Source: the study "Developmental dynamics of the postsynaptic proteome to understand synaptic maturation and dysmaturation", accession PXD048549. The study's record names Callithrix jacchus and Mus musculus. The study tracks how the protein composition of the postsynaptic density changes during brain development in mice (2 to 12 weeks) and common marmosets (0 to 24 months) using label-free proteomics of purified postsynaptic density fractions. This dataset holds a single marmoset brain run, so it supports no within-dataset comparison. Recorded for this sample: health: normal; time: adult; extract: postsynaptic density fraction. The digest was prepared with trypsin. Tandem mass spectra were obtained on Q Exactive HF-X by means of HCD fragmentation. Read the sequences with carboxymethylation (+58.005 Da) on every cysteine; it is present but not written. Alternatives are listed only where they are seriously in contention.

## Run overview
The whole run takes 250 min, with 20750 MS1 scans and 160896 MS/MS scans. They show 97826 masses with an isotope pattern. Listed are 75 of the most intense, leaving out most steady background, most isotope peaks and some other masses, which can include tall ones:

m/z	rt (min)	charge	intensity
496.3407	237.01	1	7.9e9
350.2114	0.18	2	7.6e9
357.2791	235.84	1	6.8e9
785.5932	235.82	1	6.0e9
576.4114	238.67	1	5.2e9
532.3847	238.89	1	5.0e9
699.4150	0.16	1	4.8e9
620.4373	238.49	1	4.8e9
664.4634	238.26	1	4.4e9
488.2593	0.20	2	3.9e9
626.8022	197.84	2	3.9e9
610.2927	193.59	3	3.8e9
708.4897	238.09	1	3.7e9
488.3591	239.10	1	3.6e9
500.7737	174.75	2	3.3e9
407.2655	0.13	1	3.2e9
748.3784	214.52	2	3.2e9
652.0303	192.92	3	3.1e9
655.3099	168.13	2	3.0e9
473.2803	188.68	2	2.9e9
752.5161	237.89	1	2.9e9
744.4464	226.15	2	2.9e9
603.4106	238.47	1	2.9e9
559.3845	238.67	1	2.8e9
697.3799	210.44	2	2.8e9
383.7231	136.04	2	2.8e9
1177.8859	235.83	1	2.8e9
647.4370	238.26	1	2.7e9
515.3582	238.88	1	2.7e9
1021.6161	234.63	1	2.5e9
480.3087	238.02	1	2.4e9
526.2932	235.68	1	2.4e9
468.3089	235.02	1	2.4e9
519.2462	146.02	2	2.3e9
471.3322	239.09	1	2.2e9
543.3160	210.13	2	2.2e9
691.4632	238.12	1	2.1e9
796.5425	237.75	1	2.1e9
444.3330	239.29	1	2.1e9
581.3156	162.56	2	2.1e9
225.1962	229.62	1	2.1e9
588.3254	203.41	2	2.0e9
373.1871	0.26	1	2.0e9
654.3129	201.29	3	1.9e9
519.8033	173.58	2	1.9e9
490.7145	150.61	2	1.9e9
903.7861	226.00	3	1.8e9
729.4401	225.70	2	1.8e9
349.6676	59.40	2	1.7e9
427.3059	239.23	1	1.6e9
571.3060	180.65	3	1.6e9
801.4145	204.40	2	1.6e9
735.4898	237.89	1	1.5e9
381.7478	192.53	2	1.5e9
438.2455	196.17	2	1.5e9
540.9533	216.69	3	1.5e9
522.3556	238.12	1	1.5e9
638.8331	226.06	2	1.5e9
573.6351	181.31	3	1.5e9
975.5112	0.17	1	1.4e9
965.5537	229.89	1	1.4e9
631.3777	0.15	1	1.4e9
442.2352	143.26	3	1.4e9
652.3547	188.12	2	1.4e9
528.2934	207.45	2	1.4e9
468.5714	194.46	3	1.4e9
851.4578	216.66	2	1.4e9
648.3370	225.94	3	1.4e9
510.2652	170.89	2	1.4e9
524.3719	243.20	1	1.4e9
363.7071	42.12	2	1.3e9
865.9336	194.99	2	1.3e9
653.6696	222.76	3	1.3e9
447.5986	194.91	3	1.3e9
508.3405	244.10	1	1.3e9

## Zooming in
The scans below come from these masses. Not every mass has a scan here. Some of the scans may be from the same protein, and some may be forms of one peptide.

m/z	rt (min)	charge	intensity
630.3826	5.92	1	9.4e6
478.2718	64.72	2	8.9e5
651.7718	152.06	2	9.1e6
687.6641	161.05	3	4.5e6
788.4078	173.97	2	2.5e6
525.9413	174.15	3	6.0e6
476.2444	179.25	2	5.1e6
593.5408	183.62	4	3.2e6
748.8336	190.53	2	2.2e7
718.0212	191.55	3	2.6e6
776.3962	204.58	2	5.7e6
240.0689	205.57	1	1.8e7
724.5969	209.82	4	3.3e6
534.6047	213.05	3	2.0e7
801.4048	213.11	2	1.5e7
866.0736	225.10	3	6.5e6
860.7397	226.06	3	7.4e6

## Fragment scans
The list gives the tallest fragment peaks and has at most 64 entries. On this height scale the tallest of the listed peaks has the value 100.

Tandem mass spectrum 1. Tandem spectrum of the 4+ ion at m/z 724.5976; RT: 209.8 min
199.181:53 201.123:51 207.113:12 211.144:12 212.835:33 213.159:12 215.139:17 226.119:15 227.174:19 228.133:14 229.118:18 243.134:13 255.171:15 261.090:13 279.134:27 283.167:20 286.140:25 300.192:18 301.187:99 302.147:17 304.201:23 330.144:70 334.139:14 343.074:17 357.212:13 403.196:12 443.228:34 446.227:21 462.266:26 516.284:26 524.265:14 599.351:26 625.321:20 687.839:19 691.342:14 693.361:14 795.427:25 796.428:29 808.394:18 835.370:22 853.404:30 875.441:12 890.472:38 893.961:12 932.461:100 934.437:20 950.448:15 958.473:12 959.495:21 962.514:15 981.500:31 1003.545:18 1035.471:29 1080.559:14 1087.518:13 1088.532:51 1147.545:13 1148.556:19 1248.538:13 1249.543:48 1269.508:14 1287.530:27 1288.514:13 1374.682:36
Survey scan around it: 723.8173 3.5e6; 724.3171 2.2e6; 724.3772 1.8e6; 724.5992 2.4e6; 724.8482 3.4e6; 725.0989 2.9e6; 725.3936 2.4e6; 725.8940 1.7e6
Top candidate: LLEAHEEQNSEAYTEAVKEFDSISR
P(correct): 90%
Next best: none
Explained peaks: 932.461 b8-H2O; 199.181 a2; 981.500 y8; 853.404 y7; 462.266 y4; 227.174 b2; 808.394 y14²⁺; 950.448 b8; 693.361 b6; 691.342 y12²⁺; 1080.559 y9; 357.212 int(VKE)

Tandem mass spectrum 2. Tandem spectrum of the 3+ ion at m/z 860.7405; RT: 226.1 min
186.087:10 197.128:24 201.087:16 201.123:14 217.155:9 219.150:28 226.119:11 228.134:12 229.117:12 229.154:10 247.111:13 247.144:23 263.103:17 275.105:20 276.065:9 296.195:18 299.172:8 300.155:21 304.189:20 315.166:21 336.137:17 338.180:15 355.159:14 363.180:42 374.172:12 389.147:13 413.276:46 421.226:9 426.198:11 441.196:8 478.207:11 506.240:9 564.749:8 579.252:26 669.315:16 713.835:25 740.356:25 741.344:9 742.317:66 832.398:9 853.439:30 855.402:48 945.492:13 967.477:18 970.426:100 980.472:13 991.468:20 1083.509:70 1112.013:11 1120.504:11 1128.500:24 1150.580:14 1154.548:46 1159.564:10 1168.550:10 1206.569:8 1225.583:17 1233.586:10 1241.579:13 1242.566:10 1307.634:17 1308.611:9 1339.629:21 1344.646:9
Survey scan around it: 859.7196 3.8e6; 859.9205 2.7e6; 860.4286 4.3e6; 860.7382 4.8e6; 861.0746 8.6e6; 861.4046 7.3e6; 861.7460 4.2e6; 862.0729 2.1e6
Top candidate: KADPQEAINCLNAAIDIYTDMGR
P(correct): 99%
Next best: none
Explained peaks: 970.426 y8; 1083.509 y9; 742.317 y6; 855.402 y7; 1154.548 y10; 363.180 y3; 853.439 b8; 579.252 y5; 740.356 b7; 713.835 b13²⁺; 1128.500 b10; 300.155 int(AID); 315.166 b3; 1339.629 y12; 275.105 int(CL); 967.477 b9; 1225.583 y11; 201.087 int(EA); 669.315 b6; 201.123 int(ID-CO); 355.159 int(PQE); 389.147 int(INC); 247.111 int(CL-CO); 1241.579 b11; 228.134 int(IN); 229.117 int(ID); 426.198 int(PQEA); 478.207 y4; 226.119 int(PQ); 186.087 int(NA); 276.065 int(NC); 299.172 int(AIN); 564.749 b10²⁺

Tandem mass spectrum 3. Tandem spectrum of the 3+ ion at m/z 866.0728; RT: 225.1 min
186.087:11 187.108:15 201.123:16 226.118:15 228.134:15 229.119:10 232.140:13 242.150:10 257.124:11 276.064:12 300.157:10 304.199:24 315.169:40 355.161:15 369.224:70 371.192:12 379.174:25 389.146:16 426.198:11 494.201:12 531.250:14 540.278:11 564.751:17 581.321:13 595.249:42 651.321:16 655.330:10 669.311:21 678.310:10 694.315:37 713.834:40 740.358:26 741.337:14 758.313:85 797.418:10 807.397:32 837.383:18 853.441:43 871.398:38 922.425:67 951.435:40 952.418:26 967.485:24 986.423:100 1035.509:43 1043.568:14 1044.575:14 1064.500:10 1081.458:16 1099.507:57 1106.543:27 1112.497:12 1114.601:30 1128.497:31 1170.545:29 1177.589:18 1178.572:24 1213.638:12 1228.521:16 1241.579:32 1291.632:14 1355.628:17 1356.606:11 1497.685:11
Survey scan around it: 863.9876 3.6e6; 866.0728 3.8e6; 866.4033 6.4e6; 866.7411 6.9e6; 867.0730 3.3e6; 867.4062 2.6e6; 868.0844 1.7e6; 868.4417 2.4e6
Against scan 2, this peptide measures about 16.00 Da heavier. Recurring here: that scan's b3, b7, b8, b9, b10, b10²⁺, b11 and b13²⁺. Shifted by that mass: scan 2's y3 to 379.174, y4 to 494.201, y5 to 595.249, y6 to 758.313, y7 to 871.398.
Top candidate: KADPQEAINCLNAAIDIYTDM[+15.9949]GR
P(correct): 99%
Next best: none
Explained peaks: 986.423 y8; 758.313 y6; 922.425 y8-CH4SO; 1099.507 y9; 853.441 b8; 1035.509 y9-CH4SO; 595.249 y5; 315.169 b3; 713.834 b13²⁺; 871.398 y7; 694.315 y6-CH4SO; 1241.579 b11; 807.397 y7-CH4SO; 1128.497 b10; 1170.545 y10; 1106.543 y10-CH4SO; 740.358 b7; 379.174 y3; 967.485 b9; 1177.589 y11-CH4SO; 564.751 b10²⁺; 1355.628 b12; 201.123 int(ID-CO); 389.146 int(INC); 226.118 int(PQ); 228.134 int(IN); 355.161 int(PQE); 531.250 y5-CH4SO; 1291.632 y12-CH4SO; 232.140 y2; 494.201 y4; 276.064 int(NC); 371.192 int(AAID); 186.087 int(NA); 1497.685 b14; 426.198 int(PQEA); 540.278 b5; 257.124 int(NAA); 678.310 b12²⁺; 229.119 int(ID); 300.157 int(AID)

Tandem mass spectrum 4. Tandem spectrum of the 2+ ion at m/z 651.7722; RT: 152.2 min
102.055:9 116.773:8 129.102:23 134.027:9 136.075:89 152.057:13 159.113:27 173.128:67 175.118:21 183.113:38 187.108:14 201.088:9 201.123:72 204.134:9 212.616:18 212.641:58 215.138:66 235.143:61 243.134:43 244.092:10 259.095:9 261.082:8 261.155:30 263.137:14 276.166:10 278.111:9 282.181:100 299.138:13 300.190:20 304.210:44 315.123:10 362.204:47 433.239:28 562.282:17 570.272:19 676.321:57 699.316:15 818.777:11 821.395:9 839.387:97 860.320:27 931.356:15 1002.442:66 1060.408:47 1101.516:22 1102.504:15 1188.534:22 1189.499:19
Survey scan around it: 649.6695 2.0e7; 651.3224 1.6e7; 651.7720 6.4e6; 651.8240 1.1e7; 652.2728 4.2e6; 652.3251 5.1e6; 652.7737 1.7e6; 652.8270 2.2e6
Top candidate: IEEACEMYTR
P(correct): 99%
Next best: none
Explained peaks: 136.075 immonium Y; 215.138 a2; 1060.408 y8; 243.134 b2; 860.320 y6; 175.118 y1; 570.272 y4; 699.316 y5; 931.356 y7; 276.166 y2; 102.055 immonium E
Further peaks fit a co-eluting peptide: ISVYYNEATGGK, charge 2, m/z 651.32; its peaks: 201.123 b2; 204.134 y2; 261.155 y3; 300.190 b3; 362.204 y4; 433.239 y5; 562.282 y6; 676.321 y7; 839.387 y8; 1101.516 y10

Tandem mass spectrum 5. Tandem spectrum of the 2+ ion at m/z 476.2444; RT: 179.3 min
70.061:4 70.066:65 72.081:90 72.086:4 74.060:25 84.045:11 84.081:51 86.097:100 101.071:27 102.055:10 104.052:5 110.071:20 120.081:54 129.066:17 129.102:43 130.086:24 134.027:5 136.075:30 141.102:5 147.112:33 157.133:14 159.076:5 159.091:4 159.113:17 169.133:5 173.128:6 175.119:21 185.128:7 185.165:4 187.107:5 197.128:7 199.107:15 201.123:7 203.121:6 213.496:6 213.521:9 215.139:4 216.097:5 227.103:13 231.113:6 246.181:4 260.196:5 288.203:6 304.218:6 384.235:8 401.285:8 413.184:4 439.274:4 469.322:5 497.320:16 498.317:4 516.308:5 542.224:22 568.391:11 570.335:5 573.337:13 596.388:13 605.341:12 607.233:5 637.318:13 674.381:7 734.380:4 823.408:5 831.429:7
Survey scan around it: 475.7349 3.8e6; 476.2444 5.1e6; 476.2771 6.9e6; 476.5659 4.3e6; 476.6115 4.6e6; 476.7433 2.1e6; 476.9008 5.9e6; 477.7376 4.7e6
Top candidate: GASVDDFLK
P(correct): 98%
Next best: none
Explained peaks: 86.097 immonium L/I; 72.081 immonium V; 120.081 immonium F; 84.081 immonium K-NH3; 129.102 y1-H2O; 147.112 y1; 101.071 a2; 130.086 y1-NH3; 129.066 b2; 637.318 y5; 260.196 y2; 216.097 b3

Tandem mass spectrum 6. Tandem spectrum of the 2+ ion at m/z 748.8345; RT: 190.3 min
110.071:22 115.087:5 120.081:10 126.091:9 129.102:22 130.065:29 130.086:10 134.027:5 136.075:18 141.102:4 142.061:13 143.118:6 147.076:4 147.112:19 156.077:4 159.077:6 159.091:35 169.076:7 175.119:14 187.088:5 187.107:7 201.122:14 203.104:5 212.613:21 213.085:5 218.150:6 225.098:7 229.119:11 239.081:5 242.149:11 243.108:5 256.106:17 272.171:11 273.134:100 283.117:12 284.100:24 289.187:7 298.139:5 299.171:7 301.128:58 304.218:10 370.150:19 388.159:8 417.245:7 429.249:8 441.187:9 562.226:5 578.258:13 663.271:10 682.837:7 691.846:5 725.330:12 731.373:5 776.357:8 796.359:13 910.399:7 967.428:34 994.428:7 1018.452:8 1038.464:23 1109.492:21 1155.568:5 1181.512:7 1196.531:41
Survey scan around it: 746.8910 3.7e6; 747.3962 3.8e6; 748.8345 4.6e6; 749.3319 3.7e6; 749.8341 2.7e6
Top candidate: NWSAAGNAFCQAAK
P(correct): 99%
Next best: none
Explained peaks: 273.134 a2; 301.128 b2; 1196.531 y12; 159.091 immonium W; 967.428 y9; 284.100 b2-NH3; 1038.464 y10; 129.102 y1-H2O; 1109.492 y11; 370.150 b3-H2O; 147.112 y1; 201.122 y2-NH3; 578.258 y5; 796.359 y7; 725.330 y6; 283.117 b2-H2O; 130.086 y1-NH3; 120.081 immonium F; 441.187 b4-H2O; 388.159 b3; 289.187 y3; 910.399 y8; 417.245 y4; 218.150 y2; 159.077 int(SA); 243.108 int(AGN)

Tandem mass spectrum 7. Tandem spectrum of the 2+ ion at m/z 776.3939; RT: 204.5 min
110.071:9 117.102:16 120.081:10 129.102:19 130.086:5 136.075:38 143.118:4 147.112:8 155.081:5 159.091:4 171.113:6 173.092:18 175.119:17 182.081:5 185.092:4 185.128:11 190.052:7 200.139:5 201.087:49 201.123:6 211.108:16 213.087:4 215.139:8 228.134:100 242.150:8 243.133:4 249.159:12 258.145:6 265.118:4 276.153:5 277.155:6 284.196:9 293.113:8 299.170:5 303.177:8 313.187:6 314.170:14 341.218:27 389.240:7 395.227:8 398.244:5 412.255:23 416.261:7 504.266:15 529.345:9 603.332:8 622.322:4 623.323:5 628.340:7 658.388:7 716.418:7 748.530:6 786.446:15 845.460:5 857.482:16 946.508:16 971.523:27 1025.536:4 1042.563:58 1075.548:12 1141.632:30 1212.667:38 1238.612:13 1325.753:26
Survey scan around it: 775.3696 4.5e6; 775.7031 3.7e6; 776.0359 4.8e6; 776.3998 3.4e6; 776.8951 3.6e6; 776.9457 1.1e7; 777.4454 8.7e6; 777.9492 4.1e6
Top candidate: AEIYETELVDIEK
P(correct): 99%
Next best: none
Explained peaks: 201.087 b2; 136.075 immonium Y; 129.102 y1-H2O; 173.092 a2; 946.508 y8; 504.266 y4; 314.170 b3; 1238.612 y10; 1075.548 y9; 147.112 y1; 603.332 y5; 716.418 y6; 389.240 y3; 258.145 y2-H2O; 276.153 y2; 845.460 y7; 130.086 y1-NH3

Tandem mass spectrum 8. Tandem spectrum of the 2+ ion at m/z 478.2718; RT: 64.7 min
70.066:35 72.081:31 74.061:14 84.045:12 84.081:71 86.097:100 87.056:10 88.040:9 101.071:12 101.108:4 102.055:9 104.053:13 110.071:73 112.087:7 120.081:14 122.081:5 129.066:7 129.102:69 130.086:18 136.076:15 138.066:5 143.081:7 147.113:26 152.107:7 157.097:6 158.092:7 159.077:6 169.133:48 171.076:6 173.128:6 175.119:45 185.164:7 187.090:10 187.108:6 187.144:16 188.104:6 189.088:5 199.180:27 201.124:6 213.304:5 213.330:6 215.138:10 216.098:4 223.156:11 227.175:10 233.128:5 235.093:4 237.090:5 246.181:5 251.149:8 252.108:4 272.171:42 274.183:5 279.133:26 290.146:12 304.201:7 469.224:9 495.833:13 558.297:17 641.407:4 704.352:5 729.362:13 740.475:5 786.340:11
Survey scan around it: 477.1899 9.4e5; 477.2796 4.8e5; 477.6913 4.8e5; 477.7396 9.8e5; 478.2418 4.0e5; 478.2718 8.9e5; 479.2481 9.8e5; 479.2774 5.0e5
Top candidate: ILGNPASAGR
P(correct): 90%
Next best: none
Explained peaks: 86.097 immonium L/I; 175.119 y1; 70.066 immonium P; 199.180 a2; 558.297 y6; 729.362 y8; 227.175 b2; 87.056 immonium N; 112.087 immonium R-NH3; 158.092 y1-NH3; 216.098 int(SAG)

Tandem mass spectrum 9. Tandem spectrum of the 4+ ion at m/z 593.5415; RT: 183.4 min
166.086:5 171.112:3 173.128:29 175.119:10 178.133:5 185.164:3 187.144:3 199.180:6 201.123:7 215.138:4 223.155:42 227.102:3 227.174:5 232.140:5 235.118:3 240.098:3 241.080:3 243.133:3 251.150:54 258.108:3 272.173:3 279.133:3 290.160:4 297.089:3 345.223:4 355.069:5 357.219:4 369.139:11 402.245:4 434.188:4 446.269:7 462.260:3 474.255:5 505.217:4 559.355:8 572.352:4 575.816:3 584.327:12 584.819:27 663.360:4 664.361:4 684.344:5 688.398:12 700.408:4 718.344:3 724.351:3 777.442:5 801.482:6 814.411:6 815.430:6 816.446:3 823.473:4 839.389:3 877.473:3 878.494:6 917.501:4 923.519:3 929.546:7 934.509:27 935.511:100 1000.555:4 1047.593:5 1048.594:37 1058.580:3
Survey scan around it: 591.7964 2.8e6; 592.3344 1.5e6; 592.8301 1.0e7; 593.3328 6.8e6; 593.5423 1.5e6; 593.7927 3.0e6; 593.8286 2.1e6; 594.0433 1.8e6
Top candidate: SLENYHFVDEHGKDQGINIR
P(correct): 90%
Next best: none
Explained peaks: 173.128 a2; 175.119 y1; 201.123 b2; 814.411 y14²⁺; 815.430 y7; 1000.555 y9; 402.245 y3; 700.408 y6; 572.352 y5; 724.351 y18³⁺
Further peaks fit a co-eluting peptide: QEQLELTLGR, charge 2, m/z 593.82; its peaks: 232.140 y2; 258.108 b2; 345.223 y3; 446.269 y4; 559.355 y5; 688.398 y6; 801.482 y7; 1058.580 y9

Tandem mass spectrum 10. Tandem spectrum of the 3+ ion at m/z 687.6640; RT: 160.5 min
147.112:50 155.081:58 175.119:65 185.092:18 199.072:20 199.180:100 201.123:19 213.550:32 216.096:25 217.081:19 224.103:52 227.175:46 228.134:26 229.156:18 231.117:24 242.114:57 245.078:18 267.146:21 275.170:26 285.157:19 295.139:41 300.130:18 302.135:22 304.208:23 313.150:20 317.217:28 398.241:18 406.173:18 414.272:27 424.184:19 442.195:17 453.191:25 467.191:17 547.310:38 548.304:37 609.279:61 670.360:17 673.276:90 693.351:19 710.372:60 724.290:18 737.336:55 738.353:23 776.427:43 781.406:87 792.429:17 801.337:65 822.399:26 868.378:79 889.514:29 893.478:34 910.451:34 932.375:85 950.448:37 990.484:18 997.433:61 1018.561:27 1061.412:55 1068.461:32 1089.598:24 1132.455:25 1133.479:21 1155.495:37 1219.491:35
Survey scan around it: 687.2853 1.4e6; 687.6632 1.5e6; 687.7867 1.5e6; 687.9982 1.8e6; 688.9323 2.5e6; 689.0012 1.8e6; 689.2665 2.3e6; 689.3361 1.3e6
Compared with scan 1, this peptide measures about 834.39 Da lighter. The peaks in common include that scan's b2, b6 and b8. Moved by the same mass: scan 1's y8 to 147.112 (y1 here).
Top candidate: LLEAHEEQNSEAYTEAVK
P(correct): 99%
Next best: none
Explained peaks: 199.180 a2; 781.406 y7; 710.372 y6; 147.112 y1; 227.175 b2; 547.310 y5; 950.448 b8; 910.451 y8; 317.217 y3; 822.399 b7; 302.135 int(TEA); 693.351 b6; 229.156 y2-NH3; 467.191 int(EAHE)
Further peaks fit a co-eluting peptide: GPSAEMQGYMM[+15.9949]R, charge 2, m/z 687.29; its peaks: 155.081 b2; 175.119 y1; 242.114 b3; 313.150 b4; 442.195 b5; 453.191 y3; 673.276 y5; 801.337 y6; 932.375 y7; 1061.412 y8; 1132.455 y9; 1219.491 y10

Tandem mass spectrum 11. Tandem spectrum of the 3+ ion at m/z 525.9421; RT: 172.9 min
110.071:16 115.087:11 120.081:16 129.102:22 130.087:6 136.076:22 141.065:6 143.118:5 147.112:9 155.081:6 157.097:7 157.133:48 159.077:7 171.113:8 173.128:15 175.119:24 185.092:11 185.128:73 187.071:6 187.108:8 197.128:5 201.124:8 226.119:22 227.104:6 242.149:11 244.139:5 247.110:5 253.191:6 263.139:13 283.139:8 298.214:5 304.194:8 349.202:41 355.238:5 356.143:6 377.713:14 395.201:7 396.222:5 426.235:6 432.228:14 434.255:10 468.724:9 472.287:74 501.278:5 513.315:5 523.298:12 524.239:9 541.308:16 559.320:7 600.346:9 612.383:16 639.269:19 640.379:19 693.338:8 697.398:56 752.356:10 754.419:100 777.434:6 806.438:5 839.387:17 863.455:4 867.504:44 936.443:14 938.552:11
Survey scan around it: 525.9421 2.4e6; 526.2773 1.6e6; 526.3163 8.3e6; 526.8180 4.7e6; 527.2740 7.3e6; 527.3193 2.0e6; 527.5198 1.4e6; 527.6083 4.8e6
Top candidate: SRPVTVPSIDEYGR
P(correct): 99%
Next best: none
Explained peaks: 175.119 y1; 136.076 immonium Y; 640.379 b6; 639.269 y5; 839.387 y7; 612.383 a6; 541.308 b5; 936.443 y8; 523.298 b5-H2O; 752.356 y6; 524.239 y4; 468.724 y8²⁺; 395.201 y3; 513.315 a5; 806.438 b8-H2O; 244.139 b2
Further peaks fit a co-eluting peptide: LALGPQPSLR, charge 2, m/z 526.32; its peaks: 185.128 b2; 298.214 b3; 472.287 y4; 600.346 y5; 697.398 y6; 754.419 y7; 867.504 y8

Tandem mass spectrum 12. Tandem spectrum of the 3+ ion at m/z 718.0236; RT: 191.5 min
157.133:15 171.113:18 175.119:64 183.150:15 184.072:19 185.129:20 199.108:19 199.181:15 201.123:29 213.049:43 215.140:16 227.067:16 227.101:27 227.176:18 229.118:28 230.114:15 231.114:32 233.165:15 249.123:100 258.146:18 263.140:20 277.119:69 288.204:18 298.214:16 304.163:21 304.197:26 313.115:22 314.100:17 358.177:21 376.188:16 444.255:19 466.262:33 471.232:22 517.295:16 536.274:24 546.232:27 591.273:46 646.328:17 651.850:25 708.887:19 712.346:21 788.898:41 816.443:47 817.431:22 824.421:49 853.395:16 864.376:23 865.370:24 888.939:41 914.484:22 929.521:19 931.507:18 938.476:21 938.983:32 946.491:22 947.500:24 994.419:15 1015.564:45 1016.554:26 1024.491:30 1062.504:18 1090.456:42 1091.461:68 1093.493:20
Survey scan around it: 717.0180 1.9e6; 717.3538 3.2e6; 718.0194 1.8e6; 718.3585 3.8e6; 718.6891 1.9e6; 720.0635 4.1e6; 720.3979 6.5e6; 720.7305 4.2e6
Top candidate: EFVEACLNKEPSFRPTAR
P(correct): 90%
Next best: none
Explained peaks: 249.123 a2; 277.119 b2; 175.119 y1; 824.421 y14²⁺; 816.443 y7-H2O; 788.898 y13²⁺; 888.939 y15²⁺; 466.262 y8²⁺; 938.983 y16²⁺ isotope; 651.850 y11²⁺; 817.431 y7-NH3; 914.484 y8-NH3; 712.346 precursor-NH3³⁺; 358.177 b3-H2O; 938.476 y16²⁺; 444.255 y4; 931.507 y8; 376.188 b3

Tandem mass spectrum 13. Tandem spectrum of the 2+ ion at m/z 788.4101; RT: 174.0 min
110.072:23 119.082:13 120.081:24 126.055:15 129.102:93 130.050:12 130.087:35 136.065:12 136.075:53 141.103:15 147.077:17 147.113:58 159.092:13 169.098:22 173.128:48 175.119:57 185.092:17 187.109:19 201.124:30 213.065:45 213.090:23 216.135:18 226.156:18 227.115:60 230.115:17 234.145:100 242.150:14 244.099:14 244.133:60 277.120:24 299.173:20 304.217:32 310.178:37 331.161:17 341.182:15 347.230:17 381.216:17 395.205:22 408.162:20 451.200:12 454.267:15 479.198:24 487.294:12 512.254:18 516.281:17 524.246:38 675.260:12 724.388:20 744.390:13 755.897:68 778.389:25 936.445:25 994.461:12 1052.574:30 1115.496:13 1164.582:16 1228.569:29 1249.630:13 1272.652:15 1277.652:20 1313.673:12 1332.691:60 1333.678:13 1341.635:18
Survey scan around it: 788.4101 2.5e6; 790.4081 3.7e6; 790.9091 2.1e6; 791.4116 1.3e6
Same neutral mass as scan 11, in a different charge state. Shared peaks include that scan's y1, y3, y4 and y8.
Top candidate: SRPVTVPSIDEYGR
P(correct): 90%
Next best: none
Explained peaks: 1332.691 y12; 227.115 b2-NH3; 175.119 y1; 136.075 immonium Y; 524.246 y4; 1052.574 b10; 936.445 y8; 395.205 y3; 1164.582 b11-NH3

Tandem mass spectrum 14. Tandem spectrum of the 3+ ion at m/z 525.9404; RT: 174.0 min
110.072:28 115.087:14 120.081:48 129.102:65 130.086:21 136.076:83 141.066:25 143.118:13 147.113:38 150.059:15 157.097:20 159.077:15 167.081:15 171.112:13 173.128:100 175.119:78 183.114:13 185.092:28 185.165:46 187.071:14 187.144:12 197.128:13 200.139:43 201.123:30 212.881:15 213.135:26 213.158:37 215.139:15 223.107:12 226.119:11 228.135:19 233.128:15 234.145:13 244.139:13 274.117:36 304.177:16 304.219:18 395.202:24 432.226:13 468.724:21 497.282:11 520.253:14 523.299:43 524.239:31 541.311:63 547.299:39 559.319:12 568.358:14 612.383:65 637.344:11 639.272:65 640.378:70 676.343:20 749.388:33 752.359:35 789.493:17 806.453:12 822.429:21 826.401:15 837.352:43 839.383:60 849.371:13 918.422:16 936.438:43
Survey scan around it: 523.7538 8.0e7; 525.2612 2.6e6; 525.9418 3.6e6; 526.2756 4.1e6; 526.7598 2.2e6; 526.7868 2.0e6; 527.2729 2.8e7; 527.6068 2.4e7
Same precursor as scan 11. Recurring here: scan 11's y1, y3, y4, y5, y6, y7, y8 and y8²⁺.
Top candidate: SRPVTVPSIDEYGR
P(correct): 99%
Next best: none
Explained peaks: 136.076 immonium Y; 175.119 y1; 640.378 b6; 639.272 y5; 612.383 a6; 541.311 b5; 839.383 y7; 523.299 b5-H2O; 936.438 y8; 752.359 y6; 524.239 y4; 395.202 y3; 468.724 y8²⁺; 918.422 y8-H2O; 244.139 b2; 806.453 b8-H2O

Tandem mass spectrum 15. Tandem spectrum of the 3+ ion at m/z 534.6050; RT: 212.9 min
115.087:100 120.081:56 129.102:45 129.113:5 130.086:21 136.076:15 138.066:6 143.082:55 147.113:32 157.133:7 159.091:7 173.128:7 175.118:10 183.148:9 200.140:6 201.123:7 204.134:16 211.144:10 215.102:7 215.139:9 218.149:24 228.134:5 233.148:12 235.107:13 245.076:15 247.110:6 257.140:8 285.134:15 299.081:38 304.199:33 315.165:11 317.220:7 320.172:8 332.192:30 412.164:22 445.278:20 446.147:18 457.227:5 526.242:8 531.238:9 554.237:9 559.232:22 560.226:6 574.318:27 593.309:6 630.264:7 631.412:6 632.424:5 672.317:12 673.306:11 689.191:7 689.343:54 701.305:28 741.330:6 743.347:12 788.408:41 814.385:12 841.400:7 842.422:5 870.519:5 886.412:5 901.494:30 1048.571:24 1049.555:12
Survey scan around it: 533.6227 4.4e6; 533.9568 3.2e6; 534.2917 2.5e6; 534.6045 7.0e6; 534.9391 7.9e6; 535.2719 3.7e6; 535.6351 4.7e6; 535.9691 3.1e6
Top candidate: AALCHFIVDELNAK
P(correct): 99%
Next best: none
Explained peaks: 115.087 a2; 120.081 immonium F; 143.082 b2; 689.343 y6; 129.102 y1-H2O; 788.408 y7; 299.081 int(CH); 147.113 y1; 901.494 y8; 332.192 y3; 701.305 b6; 574.318 y5; 218.149 y2; 1048.571 y9; 412.164 int(LCH); 559.232 int(LCHF); 130.086 y1-NH3; 445.278 y4; 446.147 int(CHF); 245.076 int(DE); 285.134 int(HF); 814.385 b7; 672.317 y6-NH3; 673.306 a6; 315.165 y3-NH3; 554.237 b5; 257.140 int(HF-CO); 526.242 a5; 201.123 y2-NH3; 215.102 int(VD); 593.309 y10²⁺; 200.140 y2-H2O; 228.134 int(LN); 457.227 b8²⁺

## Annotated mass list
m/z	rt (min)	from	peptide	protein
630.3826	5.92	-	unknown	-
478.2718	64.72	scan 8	ILGNPASAGR	RIMBP2
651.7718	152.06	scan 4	IEEACEMYTR	Napb
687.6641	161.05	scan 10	LLEAHEEQNSEAYTEAVK	Napb
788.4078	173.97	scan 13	SRPVTVPSIDEYGR	RIMBP2
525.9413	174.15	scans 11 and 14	SRPVTVPSIDEYGR	RIMBP2
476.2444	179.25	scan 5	GASVDDFLK	RIMBP2
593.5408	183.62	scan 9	SLENYHFVDEHGKDQGINIR	Clint1
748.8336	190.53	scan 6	NWSAAGNAFCQAAK	Napb
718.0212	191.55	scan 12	EFVEACLNKEPSFRPTAR	STK24
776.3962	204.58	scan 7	AEIYETELVDIEK	Napb
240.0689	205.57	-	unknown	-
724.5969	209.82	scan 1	LLEAHEEQNSEAYTEAVKEFDSISR	Napb
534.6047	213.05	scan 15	AALCHFIVDELNAK	Napb
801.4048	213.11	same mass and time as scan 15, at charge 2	AALCHFIVDELNAK	Napb
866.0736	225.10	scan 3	KADPQEAINCLNAAIDIYTDM[+15.9949]GR	Napb
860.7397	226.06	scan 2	KADPQEAINCLNAAIDIYTDMGR	Napb

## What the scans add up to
- Scans 1, 2, 3, 4, 6, 7, 10 and 15: 7 peptides of Beta-soluble NSF attachment protein (Napb, P28663, Mus musculus). These scans cover residues 38-47, 57-70, 94-116, 128-140, 209-222 and 247-271 of its 298 residues.
- Scans 5, 8, 11, 13 and 14: 3 peptides of RIMS-binding protein 2 (RIMBP2, A0A2R8M5L9). These scans cover residues 894-902, 1203-1212 and 1230-1243 of its 1521 residues.